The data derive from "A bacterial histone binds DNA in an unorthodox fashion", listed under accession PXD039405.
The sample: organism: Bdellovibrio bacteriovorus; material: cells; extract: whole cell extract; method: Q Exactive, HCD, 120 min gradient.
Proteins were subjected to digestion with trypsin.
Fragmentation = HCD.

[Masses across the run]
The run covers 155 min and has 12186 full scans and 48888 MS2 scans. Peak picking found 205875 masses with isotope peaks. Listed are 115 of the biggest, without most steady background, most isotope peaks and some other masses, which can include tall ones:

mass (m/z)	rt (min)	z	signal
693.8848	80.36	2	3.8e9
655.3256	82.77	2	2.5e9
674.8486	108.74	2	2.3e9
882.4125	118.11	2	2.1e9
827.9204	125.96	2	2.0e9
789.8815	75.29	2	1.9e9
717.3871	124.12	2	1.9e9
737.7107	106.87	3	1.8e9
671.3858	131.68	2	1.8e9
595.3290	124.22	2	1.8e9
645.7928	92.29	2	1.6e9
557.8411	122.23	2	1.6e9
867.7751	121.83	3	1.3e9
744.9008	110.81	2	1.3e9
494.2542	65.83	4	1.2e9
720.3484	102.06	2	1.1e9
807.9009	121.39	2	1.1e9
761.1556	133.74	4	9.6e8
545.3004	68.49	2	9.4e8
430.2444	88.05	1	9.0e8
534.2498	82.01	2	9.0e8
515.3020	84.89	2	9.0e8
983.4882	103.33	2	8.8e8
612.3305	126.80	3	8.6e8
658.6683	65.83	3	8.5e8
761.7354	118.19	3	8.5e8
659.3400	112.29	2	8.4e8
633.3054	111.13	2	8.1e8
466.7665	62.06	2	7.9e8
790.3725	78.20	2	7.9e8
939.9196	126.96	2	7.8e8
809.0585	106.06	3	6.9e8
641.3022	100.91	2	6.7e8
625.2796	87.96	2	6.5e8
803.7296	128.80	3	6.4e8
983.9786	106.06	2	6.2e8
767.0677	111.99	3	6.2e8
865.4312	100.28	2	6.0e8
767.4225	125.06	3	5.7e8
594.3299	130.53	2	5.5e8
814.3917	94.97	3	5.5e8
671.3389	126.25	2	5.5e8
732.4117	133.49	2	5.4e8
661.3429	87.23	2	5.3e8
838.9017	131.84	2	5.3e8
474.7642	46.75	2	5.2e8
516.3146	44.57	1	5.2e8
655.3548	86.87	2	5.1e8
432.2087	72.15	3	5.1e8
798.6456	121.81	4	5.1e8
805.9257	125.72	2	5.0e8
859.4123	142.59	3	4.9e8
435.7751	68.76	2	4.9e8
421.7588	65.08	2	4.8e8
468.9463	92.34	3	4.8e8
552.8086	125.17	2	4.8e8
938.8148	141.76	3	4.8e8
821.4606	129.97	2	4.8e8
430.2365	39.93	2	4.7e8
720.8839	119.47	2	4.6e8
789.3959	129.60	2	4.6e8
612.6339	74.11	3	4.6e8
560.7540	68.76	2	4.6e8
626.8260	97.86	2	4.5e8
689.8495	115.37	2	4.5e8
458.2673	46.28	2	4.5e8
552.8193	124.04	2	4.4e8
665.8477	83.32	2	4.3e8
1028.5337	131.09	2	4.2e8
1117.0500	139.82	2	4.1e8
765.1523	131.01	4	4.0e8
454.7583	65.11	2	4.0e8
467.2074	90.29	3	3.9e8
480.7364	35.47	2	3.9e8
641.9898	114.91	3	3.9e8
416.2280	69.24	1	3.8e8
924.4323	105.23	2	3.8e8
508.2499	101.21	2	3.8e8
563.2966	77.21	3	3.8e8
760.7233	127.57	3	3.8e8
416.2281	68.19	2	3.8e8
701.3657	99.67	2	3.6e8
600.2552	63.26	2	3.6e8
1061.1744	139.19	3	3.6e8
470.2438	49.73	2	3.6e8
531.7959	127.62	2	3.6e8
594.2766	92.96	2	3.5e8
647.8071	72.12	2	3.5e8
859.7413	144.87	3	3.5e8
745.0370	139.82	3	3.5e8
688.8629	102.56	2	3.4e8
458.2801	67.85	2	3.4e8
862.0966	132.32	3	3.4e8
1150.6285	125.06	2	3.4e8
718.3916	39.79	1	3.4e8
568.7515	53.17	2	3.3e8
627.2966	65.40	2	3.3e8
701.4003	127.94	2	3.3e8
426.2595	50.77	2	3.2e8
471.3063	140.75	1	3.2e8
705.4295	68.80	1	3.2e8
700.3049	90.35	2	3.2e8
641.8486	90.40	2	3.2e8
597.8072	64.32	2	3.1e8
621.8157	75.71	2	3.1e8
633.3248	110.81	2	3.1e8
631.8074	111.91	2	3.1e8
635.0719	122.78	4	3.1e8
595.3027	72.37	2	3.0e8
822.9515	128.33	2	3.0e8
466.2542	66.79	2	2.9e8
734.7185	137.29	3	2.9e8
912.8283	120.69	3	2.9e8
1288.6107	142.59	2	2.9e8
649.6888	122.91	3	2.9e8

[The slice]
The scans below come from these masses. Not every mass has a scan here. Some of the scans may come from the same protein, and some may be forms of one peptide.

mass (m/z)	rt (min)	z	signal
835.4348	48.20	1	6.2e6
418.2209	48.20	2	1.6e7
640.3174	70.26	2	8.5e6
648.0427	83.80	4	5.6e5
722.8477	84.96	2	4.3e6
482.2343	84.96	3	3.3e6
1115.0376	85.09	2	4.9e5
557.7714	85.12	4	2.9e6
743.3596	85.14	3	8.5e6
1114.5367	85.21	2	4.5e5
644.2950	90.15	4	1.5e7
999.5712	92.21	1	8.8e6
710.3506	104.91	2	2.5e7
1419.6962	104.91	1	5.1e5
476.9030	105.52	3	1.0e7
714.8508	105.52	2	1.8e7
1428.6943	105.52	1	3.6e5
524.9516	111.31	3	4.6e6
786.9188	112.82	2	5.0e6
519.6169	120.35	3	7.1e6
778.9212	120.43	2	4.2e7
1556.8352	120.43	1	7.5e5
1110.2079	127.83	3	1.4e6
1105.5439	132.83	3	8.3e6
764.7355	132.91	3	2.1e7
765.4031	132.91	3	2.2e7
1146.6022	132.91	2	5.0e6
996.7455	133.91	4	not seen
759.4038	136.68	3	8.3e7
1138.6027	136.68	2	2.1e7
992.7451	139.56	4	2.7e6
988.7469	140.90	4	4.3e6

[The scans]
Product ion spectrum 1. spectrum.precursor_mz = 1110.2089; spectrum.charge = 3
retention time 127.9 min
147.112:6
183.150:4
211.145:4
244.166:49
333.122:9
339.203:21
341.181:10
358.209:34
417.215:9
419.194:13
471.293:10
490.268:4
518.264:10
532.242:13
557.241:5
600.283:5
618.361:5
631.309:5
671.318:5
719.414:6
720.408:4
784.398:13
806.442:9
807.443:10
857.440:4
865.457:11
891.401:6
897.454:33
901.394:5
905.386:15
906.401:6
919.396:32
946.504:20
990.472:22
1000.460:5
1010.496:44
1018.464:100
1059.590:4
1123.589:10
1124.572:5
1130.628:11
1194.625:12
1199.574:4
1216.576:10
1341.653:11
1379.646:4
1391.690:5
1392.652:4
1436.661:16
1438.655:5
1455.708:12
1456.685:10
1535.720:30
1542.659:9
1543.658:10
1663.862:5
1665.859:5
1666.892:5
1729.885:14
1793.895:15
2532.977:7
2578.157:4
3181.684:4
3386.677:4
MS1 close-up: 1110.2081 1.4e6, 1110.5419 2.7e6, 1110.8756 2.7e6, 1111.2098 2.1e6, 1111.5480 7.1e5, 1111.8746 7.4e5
Annotation: 147.11 is y1, 244.17 is y2, 358.21 is y3, 471.29 is y4, 618.36 is y5, 719.41 is y6, 806.44 is y7, 1010.50 is y9, 1123.59 is y10, 1194.63 is y11, 1341.65 is y12, 671.32 is y12++, 1455.71 is y13, 1793.90 is y16, 897.45 is y16++, 1456.69 is y27++, 417.22 is b4, 631.31 is b6, 905.39 is b9, 1018.46 is b10, 1216.58 is b12, 1379.65 is b13, 1436.66 is b14, 1535.72 is b15, 341.18 is y3-NH3, 946.50 is y9-CH4SO, 1059.59 is y10-CH4SO, 1130.63 is y11-CH4SO, 1438.66 is y13-NH3, 1729.89 is y16-CH4SO, 865.46 is y16-CH4SO++, 1000.46 is b10-H2O, 990.47 is a10, 183.15 is internal-IP-CO, 211.15 is internal-IP, 333.12 is internal-NM(ox)A, 339.20 is internal-PLQ, 419.19 is internal-PTYG, 518.26 is internal-PTYGV, 532.24 is internal-PYGVD, 600.28 is internal-PLQNM(ox)
Proposed peptides:
1. VPYGVDGC(cam)GIPTYGVPLQNM(ox)AIGM(ox)STFINPK | 98%
Protein: Asparaginase (Bd2485, Q6MKB9)

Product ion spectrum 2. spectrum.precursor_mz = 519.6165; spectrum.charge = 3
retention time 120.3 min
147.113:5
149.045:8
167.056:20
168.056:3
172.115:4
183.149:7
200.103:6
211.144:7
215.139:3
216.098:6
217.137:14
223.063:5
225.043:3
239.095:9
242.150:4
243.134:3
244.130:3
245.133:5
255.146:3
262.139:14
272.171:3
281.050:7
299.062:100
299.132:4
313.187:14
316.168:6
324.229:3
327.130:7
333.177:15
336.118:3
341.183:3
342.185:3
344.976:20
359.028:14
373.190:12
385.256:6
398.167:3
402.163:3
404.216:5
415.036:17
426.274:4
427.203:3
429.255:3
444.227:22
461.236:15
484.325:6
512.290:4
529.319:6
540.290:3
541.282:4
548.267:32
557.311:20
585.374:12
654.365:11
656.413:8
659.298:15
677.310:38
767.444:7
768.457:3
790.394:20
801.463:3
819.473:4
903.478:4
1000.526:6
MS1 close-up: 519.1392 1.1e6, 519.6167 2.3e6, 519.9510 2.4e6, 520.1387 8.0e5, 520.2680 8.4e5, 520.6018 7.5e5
Annotation: 147.11 is y1, 262.14 is y2, 333.18 is y3, 404.22 is y4, 461.24 is y5, 548.27 is y6, 677.31 is y7, 790.39 is y8, 903.48 is y9, 1000.53 is y10, 245.13 is b2, 373.19 is b3, 444.23 is b4, 557.31 is b5, 654.37 is b6, 767.44 is b7, 244.13 is y2-H2O, 659.30 is y7-H2O, 427.20 is b4-NH3, 540.29 is b5-NH3, 217.14 is a2, 529.32 is a5, 183.15 is internal-LP-CO, 200.10 is internal-QA, 211.14 is internal-LP, 215.14 is internal-IE-CO, 216.10 is internal-SGA, 242.15 is internal-LQ, 243.13 is internal-IE, 313.19 is internal-LQA, 324.23 is internal-LPL, 426.27 is internal-LQAL
Proposed peptides:
1. MLQALPLIESGAADK | 99%
Protein: Asparaginase (Bd2485, Q6MKB9)

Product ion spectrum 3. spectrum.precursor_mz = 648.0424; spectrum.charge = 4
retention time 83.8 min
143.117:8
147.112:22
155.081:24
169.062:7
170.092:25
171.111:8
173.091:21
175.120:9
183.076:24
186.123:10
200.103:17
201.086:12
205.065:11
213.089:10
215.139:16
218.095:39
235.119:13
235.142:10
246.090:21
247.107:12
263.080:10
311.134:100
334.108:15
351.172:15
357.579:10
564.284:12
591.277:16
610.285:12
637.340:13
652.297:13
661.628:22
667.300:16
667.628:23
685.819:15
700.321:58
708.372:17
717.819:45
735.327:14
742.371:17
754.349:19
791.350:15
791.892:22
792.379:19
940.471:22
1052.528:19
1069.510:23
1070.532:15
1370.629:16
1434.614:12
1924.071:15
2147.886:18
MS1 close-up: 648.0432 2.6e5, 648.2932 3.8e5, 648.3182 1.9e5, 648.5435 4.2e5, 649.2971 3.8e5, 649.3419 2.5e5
Annotation: 175.12 is y1, 564.28 is y4, 351.17 is y5++, 1434.61 is y12, 717.82 is y12++, 754.35 is y19+++, 201.09 is b2, 591.28 is b5, 637.34 is y5-CH4SO, 1370.63 is y12-CH4SO, 685.82 is y12-CH4SO++, 183.08 is b2-H2O, 311.13 is b3-H2O, 173.09 is a2
Proposed peptides:
1. EAQYVC(cam)GPHLPYDEASAHEM(ox)IR | 90%
Protein: Asparaginase (Bd2485, Q6MKB9)

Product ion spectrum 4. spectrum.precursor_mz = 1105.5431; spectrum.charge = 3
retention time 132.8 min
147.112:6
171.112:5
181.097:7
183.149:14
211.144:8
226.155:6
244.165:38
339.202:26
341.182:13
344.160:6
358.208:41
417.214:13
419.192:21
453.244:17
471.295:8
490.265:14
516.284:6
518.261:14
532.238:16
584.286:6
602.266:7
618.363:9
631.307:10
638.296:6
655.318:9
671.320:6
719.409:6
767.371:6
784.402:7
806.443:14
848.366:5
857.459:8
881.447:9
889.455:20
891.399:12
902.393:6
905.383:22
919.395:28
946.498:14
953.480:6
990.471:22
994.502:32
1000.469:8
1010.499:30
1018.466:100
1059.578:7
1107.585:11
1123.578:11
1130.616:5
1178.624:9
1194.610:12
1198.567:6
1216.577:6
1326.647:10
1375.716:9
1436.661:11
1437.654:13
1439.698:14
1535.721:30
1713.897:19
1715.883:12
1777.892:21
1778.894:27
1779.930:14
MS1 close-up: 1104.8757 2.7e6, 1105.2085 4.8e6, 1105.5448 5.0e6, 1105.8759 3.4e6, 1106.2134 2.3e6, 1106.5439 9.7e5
Annotation: 147.11 is y1, 244.17 is y2, 358.21 is y3, 471.30 is y4, 618.36 is y5, 719.41 is y6, 806.44 is y7, 953.48 is y8, 1010.50 is y9, 1123.58 is y10, 1194.61 is y11, 1439.70 is y13, 1777.89 is y16, 889.46 is y16++, 417.21 is b4, 516.28 is b5, 631.31 is b6, 848.37 is b8, 905.38 is b9, 1018.47 is b10, 1216.58 is b12, 1436.66 is b14, 1535.72 is b15, 226.16 is y2-H2O, 341.18 is y3-NH3, 946.50 is y9-CH4SO, 1059.58 is y10-CH4SO, 1130.62 is y11-CH4SO, 1713.90 is y16-CH4SO, 857.46 is y16-CH4SO++, 1000.47 is b10-H2O, 1198.57 is b12-H2O, 990.47 is a10, 171.11 is internal-GI, 183.15 is internal-IP-CO, 211.14 is internal-IP, 339.20 is internal-PLQ, 419.19 is internal-PTYG, 453.24 is internal-PLQN, 518.26 is internal-PTYGV, 532.24 is internal-PYGVD, 584.29 is internal-PLQNM, 1437.65 is b14 isotope, 1778.89 is y16 isotope
Proposed peptides:
1. VPYGVDGC(cam)GIPTYGVPLQNMAIGM(ox)STFINPK isolated at M+2 | 85%
2. VPYGVDGC(cam)GIPTYGVPLQNM(ox)AIGMSTFINPK isolated at M+2 | 10%
Protein: Asparaginase (Bd2485, Q6MKB9)

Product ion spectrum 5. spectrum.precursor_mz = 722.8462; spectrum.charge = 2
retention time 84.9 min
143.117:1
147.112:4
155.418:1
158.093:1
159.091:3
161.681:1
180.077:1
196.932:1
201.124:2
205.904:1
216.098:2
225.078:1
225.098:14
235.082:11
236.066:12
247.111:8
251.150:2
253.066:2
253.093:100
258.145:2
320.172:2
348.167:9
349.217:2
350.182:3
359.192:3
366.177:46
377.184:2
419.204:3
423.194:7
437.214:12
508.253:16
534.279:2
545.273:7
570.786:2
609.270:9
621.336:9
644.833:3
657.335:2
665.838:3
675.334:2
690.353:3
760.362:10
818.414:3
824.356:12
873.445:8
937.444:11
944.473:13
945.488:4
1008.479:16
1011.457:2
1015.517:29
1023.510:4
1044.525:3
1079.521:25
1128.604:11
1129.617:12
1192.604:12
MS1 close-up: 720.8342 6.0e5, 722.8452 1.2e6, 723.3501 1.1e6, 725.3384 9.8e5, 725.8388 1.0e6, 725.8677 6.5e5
Annotation: 147.11 is y1, 423.19 is y3, 609.27 is y4, 824.36 is y6, 937.44 is y7, 1008.48 is y8, 1079.52 is y9, 1192.60 is y10, 253.09 is b2, 366.18 is b3, 437.21 is b4, 508.25 is b5, 621.34 is b6, 258.15 is y2-H2O, 359.19 is y3-CH4SO, 545.27 is y4-CH4SO, 760.36 is y6-CH4SO, 873.45 is y7-CH4SO, 1015.52 is y9-CH4SO, 1128.60 is y10-CH4SO, 235.08 is b2-H2O, 348.17 is b3-H2O, 419.20 is b4-H2O, 690.35 is b7-H2O, 818.41 is b8-H2O, 225.10 is a2, 201.12 is internal-LS, 216.10 is internal-SQ, 251.15 is internal-HL, 159.09 is imm. W, 1129.62 is y10-CH4SO isotope
Proposed peptides:
1. DHLAALSQWM(ox)EK | 99%
Protein: Asparaginase (Bd2485, Q6MKB9)

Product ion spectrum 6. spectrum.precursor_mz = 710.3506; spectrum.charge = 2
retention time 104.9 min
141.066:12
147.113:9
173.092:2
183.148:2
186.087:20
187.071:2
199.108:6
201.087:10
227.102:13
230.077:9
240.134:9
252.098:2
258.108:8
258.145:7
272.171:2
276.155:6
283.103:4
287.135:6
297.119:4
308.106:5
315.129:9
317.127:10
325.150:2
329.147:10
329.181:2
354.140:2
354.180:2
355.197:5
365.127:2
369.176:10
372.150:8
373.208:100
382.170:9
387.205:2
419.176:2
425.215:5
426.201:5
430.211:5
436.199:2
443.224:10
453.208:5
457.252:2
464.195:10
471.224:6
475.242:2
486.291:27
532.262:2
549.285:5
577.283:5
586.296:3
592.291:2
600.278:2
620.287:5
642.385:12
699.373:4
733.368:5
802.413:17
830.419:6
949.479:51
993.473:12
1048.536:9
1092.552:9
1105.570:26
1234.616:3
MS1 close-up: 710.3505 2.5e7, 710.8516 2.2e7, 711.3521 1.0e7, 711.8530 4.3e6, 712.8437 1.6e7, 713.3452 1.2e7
Annotation: 147.11 is y1, 276.16 is y2, 373.21 is y3, 486.29 is y4, 642.39 is y6, 802.41 is y7, 949.48 is y8, 475.24 is y8++, 1048.54 is y9, 1105.57 is y10, 1234.62 is y11, 186.09 is b3, 315.13 is b4, 372.15 is b5, 471.22 is b6, 258.15 is y2-H2O, 355.20 is y3-H2O, 297.12 is b4-H2O, 354.14 is b5-H2O, 453.21 is b6-H2O, 600.28 is b7-H2O, 287.14 is a4, 443.22 is a6, 173.09 is internal-AE-CO, 187.07 is internal-EG, 199.11 is internal-PE-CO, 201.09 is internal-AE, 227.10 is internal-PE, 258.11 is internal-GAE, 308.11 is internal-FC(cam), 317.13 is internal-C(cam)GV, 365.13 is internal-FC(cam)G, 430.21 is internal-C(cam)GVL, 464.20 is internal-GVFC(cam)
Proposed peptides:
1. GGAEGVFC(cam)GVLPEK | 99%
Protein: Asparaginase (Bd2485, Q6MKB9)

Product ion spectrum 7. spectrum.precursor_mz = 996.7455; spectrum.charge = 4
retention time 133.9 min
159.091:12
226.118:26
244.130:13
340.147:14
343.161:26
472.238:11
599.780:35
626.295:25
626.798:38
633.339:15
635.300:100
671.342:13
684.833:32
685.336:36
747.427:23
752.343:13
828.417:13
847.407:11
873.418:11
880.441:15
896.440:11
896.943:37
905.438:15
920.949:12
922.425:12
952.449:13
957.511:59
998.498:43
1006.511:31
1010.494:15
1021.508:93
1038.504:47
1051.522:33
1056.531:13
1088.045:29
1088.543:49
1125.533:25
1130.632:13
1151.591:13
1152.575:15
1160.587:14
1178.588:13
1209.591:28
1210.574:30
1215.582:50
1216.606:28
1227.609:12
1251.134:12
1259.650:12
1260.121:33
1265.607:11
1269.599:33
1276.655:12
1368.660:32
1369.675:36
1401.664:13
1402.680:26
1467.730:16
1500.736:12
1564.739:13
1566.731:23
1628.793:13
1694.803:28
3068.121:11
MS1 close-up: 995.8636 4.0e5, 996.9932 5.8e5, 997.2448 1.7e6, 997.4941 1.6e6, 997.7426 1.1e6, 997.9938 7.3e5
Annotation: 633.34 is y5, 1021.51 is y8, 1215.58 is y10, 1401.66 is y11, 1564.74 is y12, 896.44 is y14++, 1038.50 is y17++, 1088.05 is y18++, 1152.58 is y19++, 1209.59 is y20++, 244.13 is b3, 472.24 is b5, 952.45 is b9, 1051.52 is b10, 599.78 is b11++, 1269.60 is b12, 635.30 is b12++, 1368.66 is b13, 684.83 is b13++, 1467.73 is b14, 905.44 is b17++, 957.51 is y8-CH4SO, 1151.59 is y10-CH4SO, 1500.74 is y12-CH4SO, 1628.79 is y13-CH4SO, 1006.51 is y17-CH4SO++, 226.12 is b3-H2O, 626.30 is b12-H2O++, 896.94 is b17-NH3++, 1088.54 is b21-NH3++, 343.16 is internal-VNE, 159.09 is imm. W, 626.80 is b12-H2O++ isotope, 685.34 is b13++ isotope, 1369.68 is b13 isotope
Proposed peptides:
1. GSVVESQHQVM(ox)AVVVNEVGNLVQYWGHPQYLTM(ox)PR | 99%
Protein: Asparaginase (Bd2485, Q6MKB9)

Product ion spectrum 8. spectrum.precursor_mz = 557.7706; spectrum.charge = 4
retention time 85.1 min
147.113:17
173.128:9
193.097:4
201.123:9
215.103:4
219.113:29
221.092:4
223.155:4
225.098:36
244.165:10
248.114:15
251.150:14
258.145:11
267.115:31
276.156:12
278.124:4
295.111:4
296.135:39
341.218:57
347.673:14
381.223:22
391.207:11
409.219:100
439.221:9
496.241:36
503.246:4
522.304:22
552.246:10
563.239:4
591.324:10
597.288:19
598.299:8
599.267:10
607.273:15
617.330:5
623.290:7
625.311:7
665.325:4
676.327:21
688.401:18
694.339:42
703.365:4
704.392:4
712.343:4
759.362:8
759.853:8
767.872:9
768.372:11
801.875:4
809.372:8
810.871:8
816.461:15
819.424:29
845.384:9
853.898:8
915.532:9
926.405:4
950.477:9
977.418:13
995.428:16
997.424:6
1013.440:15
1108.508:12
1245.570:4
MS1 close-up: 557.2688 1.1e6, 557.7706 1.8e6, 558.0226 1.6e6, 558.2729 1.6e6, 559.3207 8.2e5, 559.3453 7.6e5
Annotation: 147.11 is y1, 276.16 is y2, 439.22 is y3, 496.24 is y4, 597.29 is y5, 694.34 is y6, 347.67 is y6++, 809.37 is y7, 995.43 is y9, 1108.51 is y10, 1245.57 is y11, 623.29 is y11++, 759.85 is y13++, 853.90 is y15++, 225.10 is b2, 296.14 is b3, 409.22 is b4, 522.30 is b5, 617.33 is b11++, 767.87 is b14++, 258.15 is y2-H2O, 676.33 is y6-H2O, 977.42 is y9-H2O, 845.38 is y15-NH3++, 278.12 is b3-H2O, 391.21 is b4-H2O, 591.32 is b6-H2O, 381.22 is a4, 173.13 is internal-IS-CO, 193.10 is internal-GY-CO, 201.12 is internal-IS, 221.09 is internal-GY, 223.16 is internal-LH-CO, 251.15 is internal-LH, 768.37 is b14++ isotope
Proposed peptides:
1. HSAIISTC(cam)LHLGEDPTGYEK | 99%
Protein: Asparaginase (Bd2485, Q6MKB9)

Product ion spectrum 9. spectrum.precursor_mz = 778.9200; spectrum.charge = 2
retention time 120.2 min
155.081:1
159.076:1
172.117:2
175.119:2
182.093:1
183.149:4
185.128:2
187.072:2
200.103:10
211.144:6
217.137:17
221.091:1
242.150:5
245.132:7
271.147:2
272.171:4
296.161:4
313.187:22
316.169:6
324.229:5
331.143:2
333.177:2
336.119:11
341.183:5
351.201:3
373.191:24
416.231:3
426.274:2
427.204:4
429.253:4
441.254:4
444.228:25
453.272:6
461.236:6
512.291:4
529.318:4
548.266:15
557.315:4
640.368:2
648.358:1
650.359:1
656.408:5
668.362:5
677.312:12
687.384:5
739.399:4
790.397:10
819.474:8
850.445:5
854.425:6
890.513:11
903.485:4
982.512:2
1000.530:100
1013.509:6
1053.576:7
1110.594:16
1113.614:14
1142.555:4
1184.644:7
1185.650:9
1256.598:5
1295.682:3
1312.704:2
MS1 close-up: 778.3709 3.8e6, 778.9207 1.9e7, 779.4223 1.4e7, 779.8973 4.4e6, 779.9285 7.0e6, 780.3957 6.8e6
Same neutral mass as scan 2, at another charge and at about the same time. Shared peaks include scan 2's b5, y3, y5, y6, y7, y8, y9 and y10.
Annotation: 333.18 is y3, 461.24 is y5, 548.27 is y6, 677.31 is y7, 790.40 is y8, 903.49 is y9, 1000.53 is y10, 1113.61 is y11, 1184.64 is y12, 1312.70 is y13, 245.13 is b2, 373.19 is b3, 444.23 is b4, 557.32 is b5, 982.51 is y10-H2O, 427.20 is b4-NH3, 217.14 is a2, 416.23 is a4, 529.32 is a5, 159.08 is internal-AD-CO, 183.15 is internal-LP-CO, 185.13 is internal-AL, 187.07 is internal-AD, 200.10 is internal-QA, 211.14 is internal-LP, 242.15 is internal-LQ, 313.19 is internal-LQA, 324.23 is internal-LPL, 426.27 is internal-LQAL, 453.27 is internal-PLIE, 1185.65 is y12 isotope
Proposed peptides:
1. MLQALPLIESGAADK | 99%
Protein: Asparaginase (Bd2485, Q6MKB9)

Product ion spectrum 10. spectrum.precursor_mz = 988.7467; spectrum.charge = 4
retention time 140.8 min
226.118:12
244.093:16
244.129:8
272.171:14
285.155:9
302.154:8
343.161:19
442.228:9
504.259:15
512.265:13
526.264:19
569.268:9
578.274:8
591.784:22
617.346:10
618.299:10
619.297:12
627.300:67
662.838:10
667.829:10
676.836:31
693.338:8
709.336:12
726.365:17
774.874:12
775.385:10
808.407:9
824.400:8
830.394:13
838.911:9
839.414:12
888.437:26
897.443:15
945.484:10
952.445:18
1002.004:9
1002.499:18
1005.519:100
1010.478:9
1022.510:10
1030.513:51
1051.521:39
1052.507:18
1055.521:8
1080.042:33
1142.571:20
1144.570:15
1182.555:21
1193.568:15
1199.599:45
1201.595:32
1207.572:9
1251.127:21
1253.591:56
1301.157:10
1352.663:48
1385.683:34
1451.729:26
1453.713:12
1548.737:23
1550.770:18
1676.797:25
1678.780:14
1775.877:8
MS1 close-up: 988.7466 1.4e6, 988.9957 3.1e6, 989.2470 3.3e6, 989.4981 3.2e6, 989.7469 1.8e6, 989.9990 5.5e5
Relative to scan 7, the neutral mass is about 32.00 Da lighter. The peaks in common include scan 7's b3, b9 and b10.
Annotation: 272.17 is y2, 504.26 is y4, 617.35 is y5, 1005.52 is y8, 1142.57 is y9, 1199.60 is y10, 1385.68 is y11, 693.34 is y11++, 1548.74 is y12, 774.87 is y12++, 1676.80 is y13, 838.91 is y13++, 1775.88 is y14, 888.44 is y14++, 1002.00 is y16++, 1030.51 is y17++, 1080.04 is y18++, 1144.57 is y19++, 1201.60 is y20++, 1251.13 is y21++, 244.13 is b3, 824.40 is b8, 952.45 is b9, 1051.52 is b10, 526.26 is b10++, 1182.56 is b11, 591.78 is b11++, 1253.59 is b12, 627.30 is b12++, 1352.66 is b13, 676.84 is b13++, 1451.73 is b14, 726.37 is b14++, 897.44 is b17++, 830.39 is y13-NH3++, 226.12 is b3-H2O, 618.30 is b12-H2O++, 667.83 is b13-H2O++, 244.09 is internal-NE, 285.16 is internal-GNL, 302.15 is internal-VMA, 343.16 is internal-VNE, 442.23 is internal-VVNE, 839.41 is y13++ isotope, 1002.50 is y16++ isotope
Proposed peptides:
1. GSVVESQHQVMAVVVNEVGNLVQYWGHPQYLTMPR | 99%
Protein: Asparaginase (Bd2485, Q6MKB9)

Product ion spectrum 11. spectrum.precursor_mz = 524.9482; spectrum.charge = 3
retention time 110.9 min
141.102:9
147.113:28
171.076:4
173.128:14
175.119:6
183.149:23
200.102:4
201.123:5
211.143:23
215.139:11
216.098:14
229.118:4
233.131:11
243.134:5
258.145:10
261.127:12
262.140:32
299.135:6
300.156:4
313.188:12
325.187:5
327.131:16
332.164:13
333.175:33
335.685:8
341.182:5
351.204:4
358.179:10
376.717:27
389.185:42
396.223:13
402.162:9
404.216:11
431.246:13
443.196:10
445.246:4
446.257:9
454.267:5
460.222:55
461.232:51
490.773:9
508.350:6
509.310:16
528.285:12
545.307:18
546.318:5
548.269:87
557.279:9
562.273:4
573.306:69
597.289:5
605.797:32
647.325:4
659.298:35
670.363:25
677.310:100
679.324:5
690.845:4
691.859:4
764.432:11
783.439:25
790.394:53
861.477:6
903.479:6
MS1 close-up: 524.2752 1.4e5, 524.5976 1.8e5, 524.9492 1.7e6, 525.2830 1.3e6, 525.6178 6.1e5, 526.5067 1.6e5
Compared with scan 2, the neutral mass is about 16.00 Da heavier. Shared peaks include that scan's y2, y3, y4, y5, y6, y7, y8 and y9. Moved by the same mass: scan 2's b2 to 261.13, b3 to 389.19, b4 to 460.22, b5 to 573.31, b6 to 670.36.
Annotation: 147.11 is y1, 262.14 is y2, 333.18 is y3, 404.22 is y4, 461.23 is y5, 548.27 is y6, 677.31 is y7, 790.39 is y8, 903.48 is y9, 261.13 is b2, 389.19 is b3, 460.22 is b4, 573.31 is b5, 670.36 is b6, 783.44 is b7, 659.30 is y7-H2O, 325.19 is b3-CH4SO, 396.22 is b4-CH4SO, 443.20 is b4-NH3, 509.31 is b5-CH4SO, 233.13 is a2, 545.31 is a5, 183.15 is internal-LP-CO, 200.10 is internal-QA, 211.14 is internal-LP, 215.14 is internal-IE-CO, 216.10 is internal-SGA, 243.13 is internal-IE, 313.19 is internal-LQA
Proposed peptides:
1. M(ox)LQALPLIESGAADK | 99%
Protein: Asparaginase (Bd2485, Q6MKB9)

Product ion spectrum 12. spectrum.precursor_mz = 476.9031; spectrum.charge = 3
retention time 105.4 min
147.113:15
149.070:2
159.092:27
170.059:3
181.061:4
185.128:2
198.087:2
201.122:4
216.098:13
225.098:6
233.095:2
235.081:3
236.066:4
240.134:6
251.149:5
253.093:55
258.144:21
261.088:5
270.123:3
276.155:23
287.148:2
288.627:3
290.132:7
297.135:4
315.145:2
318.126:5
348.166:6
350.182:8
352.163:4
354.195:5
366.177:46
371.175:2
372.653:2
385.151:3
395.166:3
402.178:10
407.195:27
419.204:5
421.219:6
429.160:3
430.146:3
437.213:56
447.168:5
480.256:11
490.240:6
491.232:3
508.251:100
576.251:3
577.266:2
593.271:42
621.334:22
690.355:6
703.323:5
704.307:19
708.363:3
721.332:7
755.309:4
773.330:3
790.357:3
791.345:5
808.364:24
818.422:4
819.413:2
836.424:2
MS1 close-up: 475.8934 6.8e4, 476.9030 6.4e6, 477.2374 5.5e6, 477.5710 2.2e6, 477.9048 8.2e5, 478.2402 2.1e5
Against scan 5, the neutral mass is about 15.99 Da lighter. The peaks in common include scan 5's b2, b3, b4, b5, b6 and y1. Moved by the same mass: scan 5's y3 to 407.20, y4 to 593.27, y6 to 808.36.
Annotation: 147.11 is y1, 276.16 is y2, 407.20 is y3, 593.27 is y4, 721.33 is y5, 808.36 is y6, 253.09 is b2, 366.18 is b3, 437.21 is b4, 508.25 is b5, 621.33 is b6, 708.36 is b7, 836.42 is b8, 258.14 is y2-H2O, 576.25 is y4-NH3, 288.63 is y4-NH3++, 703.32 is y5-H2O, 704.31 is y5-NH3, 352.16 is y5-H2O++, 790.36 is y6-H2O, 791.35 is y6-NH3, 235.08 is b2-H2O, 348.17 is b3-H2O, 419.20 is b4-H2O, 490.24 is b5-H2O, 690.36 is b7-H2O, 225.10 is a2, 480.26 is a5, 185.13 is internal-LA, 198.09 is internal-SQ-H2O, 201.12 is internal-LS, 216.10 is internal-SQ, 233.10 is internal-ME-CO, 251.15 is internal-HL, 261.09 is internal-ME, 287.15 is internal-QW-CO, 290.13 is internal-WM-CO, 315.15 is internal-QW, 318.13 is internal-WM, 402.18 is internal-SQW, 429.16 is internal-WME-H2O, 447.17 is internal-WME, 159.09 is imm. W
Proposed peptides:
1. DHLAALSQWMEK | 99%
Protein: Asparaginase (Bd2485, Q6MKB9)

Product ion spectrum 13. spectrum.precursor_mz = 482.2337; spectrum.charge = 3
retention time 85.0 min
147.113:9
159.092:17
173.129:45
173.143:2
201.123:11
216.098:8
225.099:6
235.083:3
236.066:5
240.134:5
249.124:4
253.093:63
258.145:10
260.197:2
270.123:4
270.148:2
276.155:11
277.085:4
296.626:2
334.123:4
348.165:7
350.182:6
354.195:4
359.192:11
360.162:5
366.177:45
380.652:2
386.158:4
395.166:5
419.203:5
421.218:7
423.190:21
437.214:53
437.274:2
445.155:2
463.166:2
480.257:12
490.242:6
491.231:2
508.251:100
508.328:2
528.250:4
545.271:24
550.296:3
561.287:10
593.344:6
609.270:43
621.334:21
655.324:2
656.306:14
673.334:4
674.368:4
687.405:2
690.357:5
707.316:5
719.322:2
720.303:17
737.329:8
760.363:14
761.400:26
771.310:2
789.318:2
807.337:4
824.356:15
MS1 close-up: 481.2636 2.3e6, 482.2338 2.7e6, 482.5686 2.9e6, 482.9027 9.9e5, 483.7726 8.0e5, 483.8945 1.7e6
Same neutral mass as scan 5, at another charge and at about the same time. The peaks in common include that scan's b3, b4, b5, b6, y1, y3, y4 and y6.
Annotation: 147.11 is y1, 276.16 is y2, 423.19 is y3, 609.27 is y4, 737.33 is y5, 824.36 is y6, 253.09 is b2, 366.18 is b3, 437.21 is b4, 508.25 is b5, 621.33 is b6, 258.15 is y2-H2O, 359.19 is y3-CH4SO, 545.27 is y4-CH4SO, 296.63 is y4-NH3++, 673.33 is y5-CH4SO, 719.32 is y5-H2O, 720.30 is y5-NH3, 360.16 is y5-H2O++, 760.36 is y6-CH4SO, 807.34 is y6-NH3, 235.08 is b2-H2O, 348.17 is b3-H2O, 419.20 is b4-H2O, 490.24 is b5-H2O, 690.36 is b7-H2O, 225.10 is a2, 480.26 is a5, 593.34 is a6, 173.13 is internal-LS-CO, 201.12 is internal-LS, 216.10 is internal-SQ, 277.09 is internal-M(ox)E, 334.12 is internal-WM(ox), 445.16 is internal-WM(ox)E-H2O, 463.17 is internal-WM(ox)E, 159.09 is imm. W
Proposed peptides:
1. DHLAALSQWM(ox)EK | 99%
Protein: Asparaginase (Bd2485, Q6MKB9)

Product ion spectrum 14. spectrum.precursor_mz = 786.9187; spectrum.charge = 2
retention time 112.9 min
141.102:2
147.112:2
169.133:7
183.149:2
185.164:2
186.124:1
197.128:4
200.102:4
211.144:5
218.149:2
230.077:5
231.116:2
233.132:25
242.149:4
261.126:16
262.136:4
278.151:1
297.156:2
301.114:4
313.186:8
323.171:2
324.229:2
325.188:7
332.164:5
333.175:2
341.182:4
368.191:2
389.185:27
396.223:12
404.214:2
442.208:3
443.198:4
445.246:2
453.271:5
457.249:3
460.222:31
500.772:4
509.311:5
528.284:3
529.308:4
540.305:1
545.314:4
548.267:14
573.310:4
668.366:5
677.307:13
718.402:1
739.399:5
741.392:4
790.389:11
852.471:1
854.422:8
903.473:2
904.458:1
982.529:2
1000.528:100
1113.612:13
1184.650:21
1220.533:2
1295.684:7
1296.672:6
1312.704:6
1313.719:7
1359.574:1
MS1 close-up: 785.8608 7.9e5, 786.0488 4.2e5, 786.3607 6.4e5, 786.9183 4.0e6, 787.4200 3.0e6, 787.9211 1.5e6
The same neutral mass as scan 11, in a different charge state, but 2 min later. Shared peaks include scan 11's y1, y2, y3, y4, y6, y7, y8 and y9.
Annotation: 147.11 is y1, 262.14 is y2, 333.18 is y3, 404.21 is y4, 548.27 is y6, 677.31 is y7, 790.39 is y8, 903.47 is y9, 1000.53 is y10, 500.77 is y10++, 1113.61 is y11, 1184.65 is y12, 1312.70 is y13, 261.13 is b2, 389.19 is b3, 460.22 is b4, 573.31 is b5, 982.53 is y10-H2O, 1295.68 is y13-NH3, 197.13 is b2-CH4SO, 325.19 is b3-CH4SO, 396.22 is b4-CH4SO, 442.21 is b4-H2O, 443.20 is b4-NH3, 509.31 is b5-CH4SO, 233.13 is a2, 545.31 is a5, 183.15 is internal-LP-CO, 200.10 is internal-QA, 211.14 is internal-LP, 242.15 is internal-LQ, 313.19 is internal-LQA, 324.23 is internal-LPL, 453.27 is internal-PLIE, 540.31 is internal-PLIES
Proposed peptides:
1. M(ox)LQALPLIESGAADK | 99%
Protein: Asparaginase (Bd2485, Q6MKB9)

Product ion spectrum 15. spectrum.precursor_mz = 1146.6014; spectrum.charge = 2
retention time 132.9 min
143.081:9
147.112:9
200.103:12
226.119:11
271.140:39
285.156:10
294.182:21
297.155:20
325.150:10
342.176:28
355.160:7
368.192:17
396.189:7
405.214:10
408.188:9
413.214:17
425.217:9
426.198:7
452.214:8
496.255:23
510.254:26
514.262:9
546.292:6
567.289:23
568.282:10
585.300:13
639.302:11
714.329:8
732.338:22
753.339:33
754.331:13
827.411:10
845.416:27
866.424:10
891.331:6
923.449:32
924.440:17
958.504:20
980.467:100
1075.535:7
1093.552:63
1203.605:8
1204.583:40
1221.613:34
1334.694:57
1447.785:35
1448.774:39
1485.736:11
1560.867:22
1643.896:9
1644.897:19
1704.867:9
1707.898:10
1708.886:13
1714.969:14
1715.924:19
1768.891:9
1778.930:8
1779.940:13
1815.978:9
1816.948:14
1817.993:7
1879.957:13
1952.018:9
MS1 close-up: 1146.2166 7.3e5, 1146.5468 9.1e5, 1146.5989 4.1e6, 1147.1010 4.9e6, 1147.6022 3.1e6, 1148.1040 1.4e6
Annotation: 147.11 is y1, 294.18 is y2, 510.25 is y4, 639.30 is y5, 753.34 is y6, 866.42 is y7, 923.45 is y8, 980.47 is y9, 1093.55 is y10, 1221.61 is y11, 1334.69 is y12, 1447.79 is y13, 1560.87 is y14, 1707.90 is y15, 1778.93 is y16, 1879.96 is y17, 143.08 is b2, 271.14 is b3, 342.18 is b4, 413.21 is b5, 514.26 is b6, 585.30 is b7, 732.34 is b8, 845.42 is b9, 958.50 is b10, 405.21 is y3-H2O, 1075.54 is y10-H2O, 1203.61 is y11-H2O, 1204.58 is y11-NH3, 1643.90 is y15-CH4SO, 1815.98 is y17-CH4SO, 325.15 is b4-NH3, 396.19 is b5-NH3, 496.26 is b6-H2O, 567.29 is b7-H2O, 714.33 is b8-H2O, 827.41 is b9-H2O, 200.10 is internal-AQ, 285.16 is internal-GLN, 1779.94 is y16 isotope
Proposed peptides:
1. AAQAATAM(ox)LLLQLGGLNESEFK | 99%
Protein: Asparaginase (Bd2485, Q6MKB9)

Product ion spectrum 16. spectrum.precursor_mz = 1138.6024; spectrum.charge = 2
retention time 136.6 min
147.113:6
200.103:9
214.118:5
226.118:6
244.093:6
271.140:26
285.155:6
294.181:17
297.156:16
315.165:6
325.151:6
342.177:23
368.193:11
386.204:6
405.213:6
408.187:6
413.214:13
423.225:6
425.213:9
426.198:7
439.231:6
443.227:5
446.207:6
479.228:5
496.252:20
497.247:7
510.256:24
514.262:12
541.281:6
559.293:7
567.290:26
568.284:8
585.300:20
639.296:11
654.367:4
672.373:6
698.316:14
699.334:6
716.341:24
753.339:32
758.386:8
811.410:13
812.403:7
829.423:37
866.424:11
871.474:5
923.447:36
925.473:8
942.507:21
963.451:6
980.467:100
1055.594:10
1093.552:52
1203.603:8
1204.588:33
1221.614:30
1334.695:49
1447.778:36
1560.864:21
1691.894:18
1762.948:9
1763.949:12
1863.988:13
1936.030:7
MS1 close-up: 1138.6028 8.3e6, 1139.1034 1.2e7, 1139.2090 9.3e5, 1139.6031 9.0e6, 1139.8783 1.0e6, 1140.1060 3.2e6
Relative to scan 15, this peptide measures about 16.00 Da lighter. Recurring here: scan 15's y7, y8, y9, y10, y11, y12, y13 and y14. Shifted by that mass: that scan's b8 to 716.34, b9 to 829.42, b10 to 942.51, y15 to 1691.89, y16 to 1762.95.
Annotation: 147.11 is y1, 294.18 is y2, 423.23 is y3, 510.26 is y4, 639.30 is y5, 753.34 is y6, 866.42 is y7, 923.45 is y8, 980.47 is y9, 1093.55 is y10, 1221.61 is y11, 1334.70 is y12, 1447.78 is y13, 1560.86 is y14, 1691.89 is y15, 1762.95 is y16, 1863.99 is y17, 271.14 is b3, 342.18 is b4, 413.21 is b5, 514.26 is b6, 585.30 is b7, 716.34 is b8, 829.42 is b9, 942.51 is b10, 1055.59 is b11, 405.21 is y3-H2O, 1203.60 is y11-H2O, 1204.59 is y11-NH3, 325.15 is b4-NH3, 496.25 is b6-H2O, 567.29 is b7-H2O, 811.41 is b9-H2O, 812.40 is b9-NH3, 925.47 is b10-NH3, 200.10 is internal-AQ, 244.09 is internal-NE, 285.16 is internal-GLN, 315.17 is internal-AATA, 1763.95 is y16 isotope
Proposed peptides:
1. AAQAATAMLLLQLGGLNESEFK | 99%
Protein: Asparaginase (Bd2485, Q6MKB9)

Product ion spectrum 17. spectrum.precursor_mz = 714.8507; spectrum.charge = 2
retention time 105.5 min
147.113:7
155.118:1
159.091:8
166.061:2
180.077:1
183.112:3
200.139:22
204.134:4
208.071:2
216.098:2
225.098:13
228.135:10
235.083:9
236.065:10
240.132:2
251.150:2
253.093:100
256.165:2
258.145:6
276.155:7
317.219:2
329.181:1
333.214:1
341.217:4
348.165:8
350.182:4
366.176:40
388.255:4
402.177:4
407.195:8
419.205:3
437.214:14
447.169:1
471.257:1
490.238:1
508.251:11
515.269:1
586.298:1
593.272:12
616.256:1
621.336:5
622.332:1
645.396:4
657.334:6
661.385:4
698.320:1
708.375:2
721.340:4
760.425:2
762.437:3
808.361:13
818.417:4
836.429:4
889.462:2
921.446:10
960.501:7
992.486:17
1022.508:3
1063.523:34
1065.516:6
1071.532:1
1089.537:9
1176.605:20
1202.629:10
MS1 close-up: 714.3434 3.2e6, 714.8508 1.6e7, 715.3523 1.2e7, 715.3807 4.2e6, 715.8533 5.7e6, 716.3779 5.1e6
Same neutral mass as scan 12, in a different charge state and at about the same time. Shared peaks include scan 12's b6, b8, y1, y2, y3, y4, y5 and y6.
Annotation: 147.11 is y1, 276.16 is y2, 407.20 is y3, 593.27 is y4, 721.34 is y5, 808.36 is y6, 921.45 is y7, 992.49 is y8, 1063.52 is y9, 1176.61 is y10, 657.33 is y11++, 253.09 is b2, 366.18 is b3, 437.21 is b4, 508.25 is b5, 621.34 is b6, 836.43 is b8, 1022.51 is b9, 258.15 is y2-H2O, 235.08 is b2-H2O, 348.17 is b3-H2O, 419.21 is b4-H2O, 490.24 is b5-H2O, 818.42 is b8-H2O, 225.10 is a2, 216.10 is internal-SQ, 251.15 is internal-HL, 256.17 is internal-LAA, 329.18 is internal-LSQ, 402.18 is internal-SQW, 447.17 is internal-WME, 159.09 is imm. W
Proposed peptides:
1. DHLAALSQWMEK | 99%
Protein: Asparaginase (Bd2485, Q6MKB9)

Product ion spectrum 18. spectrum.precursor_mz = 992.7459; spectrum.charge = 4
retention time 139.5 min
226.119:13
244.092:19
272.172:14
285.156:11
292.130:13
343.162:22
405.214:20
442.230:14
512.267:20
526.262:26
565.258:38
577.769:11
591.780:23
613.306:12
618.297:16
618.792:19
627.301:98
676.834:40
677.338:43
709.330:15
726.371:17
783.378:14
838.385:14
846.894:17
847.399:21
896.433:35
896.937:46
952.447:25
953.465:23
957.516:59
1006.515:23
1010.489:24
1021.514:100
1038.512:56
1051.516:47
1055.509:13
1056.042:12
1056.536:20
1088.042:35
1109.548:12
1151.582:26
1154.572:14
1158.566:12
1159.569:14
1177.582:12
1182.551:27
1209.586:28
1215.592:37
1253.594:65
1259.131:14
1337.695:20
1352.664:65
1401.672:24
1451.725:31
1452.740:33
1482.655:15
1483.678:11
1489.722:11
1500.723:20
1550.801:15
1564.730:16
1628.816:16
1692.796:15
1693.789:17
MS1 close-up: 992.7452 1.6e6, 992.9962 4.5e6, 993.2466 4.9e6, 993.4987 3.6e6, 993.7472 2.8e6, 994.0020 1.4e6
Against scan 7, this peptide measures about 16.00 Da lighter. The peaks in common include that scan's y8, y10, y11, y12, y14++, y17++, y18++ and y20++. Shifted by that mass, divided by the ion's charge: that scan's b11++ to 591.78, b12 to 1253.59, b12++ to 627.30, b13 to 1352.66, b13++ to 676.83.
Annotation: 272.17 is y2, 1021.51 is y8, 1158.57 is y9, 1215.59 is y10, 1401.67 is y11, 1564.73 is y12, 1692.80 is y13, 846.89 is y13++, 896.43 is y14++, 1038.51 is y17++, 1088.04 is y18++, 1209.59 is y20++, 1259.13 is y21++, 952.45 is b9, 1051.52 is b10, 526.26 is b10++, 1182.55 is b11, 591.78 is b11++, 1253.59 is b12, 627.30 is b12++, 1352.66 is b13, 676.83 is b13++, 1451.73 is b14, 726.37 is b14++, 1550.80 is b15, 957.52 is y8-CH4SO, 838.39 is y13-NH3++, 1006.52 is y17-CH4SO++, 1056.04 is y18-CH4SO++, 1177.58 is y20-CH4SO++, 226.12 is b3-H2O, 618.30 is b12-H2O++, 618.79 is b12-NH3++, 244.09 is internal-NE, 285.16 is internal-GNL, 292.13 is internal-QY, 343.16 is internal-VNE, 405.21 is internal-QYL, 442.23 is internal-VVNE, 677.34 is b13++ isotope, 847.40 is y13++ isotope, 896.94 is y14++ isotope, 1056.54 is y18-CH4SO++ isotope, 1159.57 is y9 isotope, 1452.74 is b14 isotope, 1693.79 is y13 isotope
Proposed peptides:
1. GSVVESQHQVMAVVVNEVGNLVQYWGHPQYLTM(ox)PR | 99%
Protein: Asparaginase (Bd2485, Q6MKB9)

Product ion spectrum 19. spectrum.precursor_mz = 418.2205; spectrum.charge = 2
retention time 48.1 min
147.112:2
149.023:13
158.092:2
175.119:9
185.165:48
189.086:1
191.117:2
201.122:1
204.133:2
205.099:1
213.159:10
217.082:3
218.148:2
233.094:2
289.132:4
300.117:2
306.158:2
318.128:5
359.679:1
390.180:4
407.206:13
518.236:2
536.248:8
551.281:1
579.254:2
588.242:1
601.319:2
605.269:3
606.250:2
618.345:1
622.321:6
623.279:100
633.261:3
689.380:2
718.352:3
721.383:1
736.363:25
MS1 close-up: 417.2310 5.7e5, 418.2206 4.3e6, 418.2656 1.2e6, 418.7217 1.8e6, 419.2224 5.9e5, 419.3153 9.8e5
Annotation: 175.12 is y1, 306.16 is y2, 407.21 is y3, 536.25 is y4, 623.28 is y5, 736.36 is y6, 213.16 is b2, 158.09 is y1-NH3, 289.13 is y2-NH3, 390.18 is y3-NH3, 518.24 is y4-H2O, 605.27 is y5-H2O, 606.25 is y5-NH3, 718.35 is y6-H2O, 359.68 is y6-H2O++, 185.17 is a2, 189.09 is internal-SE-CO, 201.12 is internal-LS, 205.10 is internal-TM-CO, 217.08 is internal-SE, 233.09 is internal-TM, 300.12 is internal-SET-H2O, 318.13 is internal-SET
Proposed peptides:
1. VLSETMR | 99%
Protein: Asparaginase (Bd2485, Q6MKB9)

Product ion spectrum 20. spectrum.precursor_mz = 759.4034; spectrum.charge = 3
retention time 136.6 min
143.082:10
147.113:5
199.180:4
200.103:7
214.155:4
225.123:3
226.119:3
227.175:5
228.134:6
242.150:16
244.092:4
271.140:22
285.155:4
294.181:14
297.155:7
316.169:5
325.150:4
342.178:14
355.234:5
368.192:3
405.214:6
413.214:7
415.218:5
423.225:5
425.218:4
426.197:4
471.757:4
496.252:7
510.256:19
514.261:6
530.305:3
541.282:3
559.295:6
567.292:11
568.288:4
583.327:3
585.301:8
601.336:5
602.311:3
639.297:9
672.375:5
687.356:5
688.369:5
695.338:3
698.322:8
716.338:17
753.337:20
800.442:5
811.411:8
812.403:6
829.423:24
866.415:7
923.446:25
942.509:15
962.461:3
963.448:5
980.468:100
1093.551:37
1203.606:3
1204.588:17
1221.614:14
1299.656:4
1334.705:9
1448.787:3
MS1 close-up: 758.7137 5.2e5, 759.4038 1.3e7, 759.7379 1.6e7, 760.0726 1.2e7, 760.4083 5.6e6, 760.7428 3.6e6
The same neutral mass as scan 16, at another charge and at about the same time. Shared peaks include that scan's y4, y5, y6, y8, y9, y10, y11 and y12.
Annotation: 147.11 is y1, 294.18 is y2, 423.23 is y3, 510.26 is y4, 639.30 is y5, 753.34 is y6, 923.45 is y8, 980.47 is y9, 1093.55 is y10, 1221.61 is y11, 1334.71 is y12, 143.08 is b2, 271.14 is b3, 342.18 is b4, 413.21 is b5, 514.26 is b6, 585.30 is b7, 716.34 is b8, 829.42 is b9, 942.51 is b10, 405.21 is y3-H2O, 962.46 is y9-H2O, 963.45 is y9-NH3, 1203.61 is y11-H2O, 1204.59 is y11-NH3, 325.15 is b4-NH3, 496.25 is b6-H2O, 567.29 is b7-H2O, 698.32 is b8-H2O, 811.41 is b9-H2O, 812.40 is b9-NH3, 199.18 is internal-LL-CO, 200.10 is internal-AQ, 214.16 is internal-LQ-CO, 227.18 is internal-LL, 228.13 is internal-LN, 242.15 is internal-LQ, 244.09 is internal-NE, 285.16 is internal-GLN, 316.17 is internal-AML, 355.23 is internal-LLQ
Proposed peptides:
1. AAQAATAMLLLQLGGLNESEFK | 99%
Protein: Asparaginase (Bd2485, Q6MKB9)

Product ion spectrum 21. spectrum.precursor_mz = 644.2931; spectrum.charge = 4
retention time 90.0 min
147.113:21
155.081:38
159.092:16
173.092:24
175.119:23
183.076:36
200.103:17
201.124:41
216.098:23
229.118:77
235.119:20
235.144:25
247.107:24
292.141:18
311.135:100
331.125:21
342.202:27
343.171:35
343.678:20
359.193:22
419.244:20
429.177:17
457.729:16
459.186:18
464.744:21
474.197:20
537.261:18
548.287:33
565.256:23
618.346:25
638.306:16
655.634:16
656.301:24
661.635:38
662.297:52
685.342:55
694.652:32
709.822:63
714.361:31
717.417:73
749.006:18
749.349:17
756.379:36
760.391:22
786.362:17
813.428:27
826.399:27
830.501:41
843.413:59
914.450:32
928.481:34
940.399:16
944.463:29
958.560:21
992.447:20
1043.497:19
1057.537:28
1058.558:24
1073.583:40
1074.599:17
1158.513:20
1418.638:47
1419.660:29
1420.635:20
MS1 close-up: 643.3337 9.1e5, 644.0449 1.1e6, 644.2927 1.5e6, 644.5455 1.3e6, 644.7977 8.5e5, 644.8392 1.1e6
Annotation: 175.12 is y1, 419.24 is y3, 548.29 is y4, 685.34 is y5, 343.17 is y5++, 229.12 is y5+++, 756.38 is y6, 843.41 is y7, 914.45 is y8, 457.73 is y8++, 1043.50 is y9, 1158.51 is y10, 1418.64 is y12, 709.82 is y12++, 661.64 is y17+++, 694.65 is y18+++, 749.01 is y19+++, 826.40 is y7-NH3, 183.08 is b2-H2O, 311.14 is b3-H2O, 474.20 is b4-H2O, 173.09 is a2, 155.08 is internal-GP, 200.10 is internal-AQ, 235.12 is internal-PH, 292.14 is internal-GPH
Proposed peptides:
1. EAQYVC(cam)GPHLPYDEASAHEMIR isolated at M+1 | 99%
Protein: Asparaginase (Bd2485, Q6MKB9)

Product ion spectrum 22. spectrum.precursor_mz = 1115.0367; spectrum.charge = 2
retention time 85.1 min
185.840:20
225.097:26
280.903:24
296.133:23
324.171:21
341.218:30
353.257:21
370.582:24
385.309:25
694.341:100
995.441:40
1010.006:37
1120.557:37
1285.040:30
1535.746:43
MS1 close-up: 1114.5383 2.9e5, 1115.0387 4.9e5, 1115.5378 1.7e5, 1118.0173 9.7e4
Annotation: 694.34 is y6, 995.44 is y9, 225.10 is b2, 296.13 is b3, 1120.56 is b10
Proposed peptides:
1. HSAIISTC(cam)LHLGEDPTGYEK isolated at M+1 | 90%
Protein: Asparaginase (Bd2485, Q6MKB9)

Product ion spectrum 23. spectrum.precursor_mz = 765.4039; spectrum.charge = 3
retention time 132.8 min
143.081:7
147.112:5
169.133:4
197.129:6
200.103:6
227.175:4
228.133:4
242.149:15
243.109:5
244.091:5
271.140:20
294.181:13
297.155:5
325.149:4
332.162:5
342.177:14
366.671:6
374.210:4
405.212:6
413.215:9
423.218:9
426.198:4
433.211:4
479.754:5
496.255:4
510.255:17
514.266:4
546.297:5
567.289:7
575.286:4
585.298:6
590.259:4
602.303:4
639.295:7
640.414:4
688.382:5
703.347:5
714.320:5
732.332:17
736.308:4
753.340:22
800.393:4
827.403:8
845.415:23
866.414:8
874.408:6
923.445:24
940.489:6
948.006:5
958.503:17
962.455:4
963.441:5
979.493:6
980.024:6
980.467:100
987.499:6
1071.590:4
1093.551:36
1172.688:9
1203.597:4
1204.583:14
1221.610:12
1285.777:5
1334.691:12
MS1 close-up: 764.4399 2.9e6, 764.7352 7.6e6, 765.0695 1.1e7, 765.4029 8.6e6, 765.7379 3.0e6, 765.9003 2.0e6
Annotation: 147.11 is y1, 294.18 is y2, 510.26 is y4, 639.30 is y5, 753.34 is y6, 923.45 is y8, 980.47 is y9, 1093.55 is y10, 1221.61 is y11, 1334.69 is y12, 940.49 is y17++, 143.08 is b2, 271.14 is b3, 342.18 is b4, 413.22 is b5, 514.27 is b6, 585.30 is b7, 732.33 is b8, 845.42 is b9, 958.50 is b10, 1071.59 is b11, 405.21 is y3-H2O, 736.31 is y6-NH3, 962.46 is y9-H2O, 963.44 is y9-NH3, 1203.60 is y11-H2O, 1204.58 is y11-NH3, 602.30 is y11-H2O++, 325.15 is b4-NH3, 496.26 is b6-H2O, 567.29 is b7-H2O, 714.32 is b8-H2O, 827.40 is b9-H2O, 200.10 is internal-AQ, 227.18 is internal-LL, 228.13 is internal-LN, 242.15 is internal-LQ, 244.09 is internal-NE, 332.16 is internal-AM(ox)L, 374.21 is internal-M(ox)LL, 433.21 is internal-TAM(ox)L
Proposed peptides:
1. AAQAATAM(ox)LLLQLGGLNESEFK isolated at M+2 | 99%
Protein: Asparaginase (Bd2485, Q6MKB9)

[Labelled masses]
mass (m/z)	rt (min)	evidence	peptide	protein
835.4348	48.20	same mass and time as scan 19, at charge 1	VLSETMR	Asparaginase (Q6MKB9)
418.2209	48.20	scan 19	VLSETMR	Asparaginase (Q6MKB9)
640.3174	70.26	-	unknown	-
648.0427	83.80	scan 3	EAQYVC(cam)GPHLPYDEASAHEM(ox)IR	Asparaginase (Q6MKB9)
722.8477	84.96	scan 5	DHLAALSQWM(ox)EK	Asparaginase (Q6MKB9)
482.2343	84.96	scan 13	DHLAALSQWM(ox)EK	Asparaginase (Q6MKB9)
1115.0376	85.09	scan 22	HSAIISTC(cam)LHLGEDPTGYEK isolated at M+1	Asparaginase (Q6MKB9)
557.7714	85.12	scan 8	HSAIISTC(cam)LHLGEDPTGYEK	Asparaginase (Q6MKB9)
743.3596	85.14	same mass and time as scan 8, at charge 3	HSAIISTC(cam)LHLGEDPTGYEK	Asparaginase (Q6MKB9)
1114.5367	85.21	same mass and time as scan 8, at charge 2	HSAIISTC(cam)LHLGEDPTGYEK	Asparaginase (Q6MKB9)
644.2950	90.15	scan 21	EAQYVC(cam)GPHLPYDEASAHEMIR isolated at M+1	Asparaginase (Q6MKB9)
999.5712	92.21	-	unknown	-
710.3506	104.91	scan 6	GGAEGVFC(cam)GVLPEK	Asparaginase (Q6MKB9)
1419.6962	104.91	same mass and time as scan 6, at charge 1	GGAEGVFC(cam)GVLPEK	Asparaginase (Q6MKB9)
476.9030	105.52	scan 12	DHLAALSQWMEK	Asparaginase (Q6MKB9)
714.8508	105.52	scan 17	DHLAALSQWMEK	Asparaginase (Q6MKB9)
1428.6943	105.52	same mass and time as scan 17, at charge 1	DHLAALSQWMEK	Asparaginase (Q6MKB9)
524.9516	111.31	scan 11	M(ox)LQALPLIESGAADK	Asparaginase (Q6MKB9)
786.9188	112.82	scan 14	M(ox)LQALPLIESGAADK	Asparaginase (Q6MKB9)
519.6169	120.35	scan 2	MLQALPLIESGAADK	Asparaginase (Q6MKB9)
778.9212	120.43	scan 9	MLQALPLIESGAADK	Asparaginase (Q6MKB9)
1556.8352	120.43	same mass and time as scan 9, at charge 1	MLQALPLIESGAADK	Asparaginase (Q6MKB9)
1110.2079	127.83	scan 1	VPYGVDGC(cam)GIPTYGVPLQNM(ox)AIGM(ox)STFINPK	Asparaginase (Q6MKB9)
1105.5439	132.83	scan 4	VPYGVDGC(cam)GIPTYGVPLQNMAIGM(ox)STFINPK isolated at M+2 (site uncertain)	Asparaginase (Q6MKB9)
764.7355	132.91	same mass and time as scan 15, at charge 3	AAQAATAM(ox)LLLQLGGLNESEFK	Asparaginase (Q6MKB9)
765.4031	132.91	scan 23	AAQAATAM(ox)LLLQLGGLNESEFK isolated at M+2	Asparaginase (Q6MKB9)
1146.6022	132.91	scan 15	AAQAATAM(ox)LLLQLGGLNESEFK	Asparaginase (Q6MKB9)
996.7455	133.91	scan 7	GSVVESQHQVM(ox)AVVVNEVGNLVQYWGHPQYLTM(ox)PR	Asparaginase (Q6MKB9)
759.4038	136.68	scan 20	AAQAATAMLLLQLGGLNESEFK	Asparaginase (Q6MKB9)
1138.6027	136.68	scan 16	AAQAATAMLLLQLGGLNESEFK	Asparaginase (Q6MKB9)
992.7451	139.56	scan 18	GSVVESQHQVMAVVVNEVGNLVQYWGHPQYLTM(ox)PR	Asparaginase (Q6MKB9)
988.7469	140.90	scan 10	GSVVESQHQVMAVVVNEVGNLVQYWGHPQYLTMPR	Asparaginase (Q6MKB9)

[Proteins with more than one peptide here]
- Scans 1, 2, 3, 4, 5, 6, 7, 8, 9, 10, 11, 12, 13, 14, 15, 16, 17, 18, 19, 20, 21, 22 and 23: 9 peptides of Asparaginase (Bd2485, Q6MKB9). These scans cover residues 42-76, 81-95, 115-126, 131-152, 168-187, 199-205, 211-241, 286-299 and 314-335 of its 362 residues.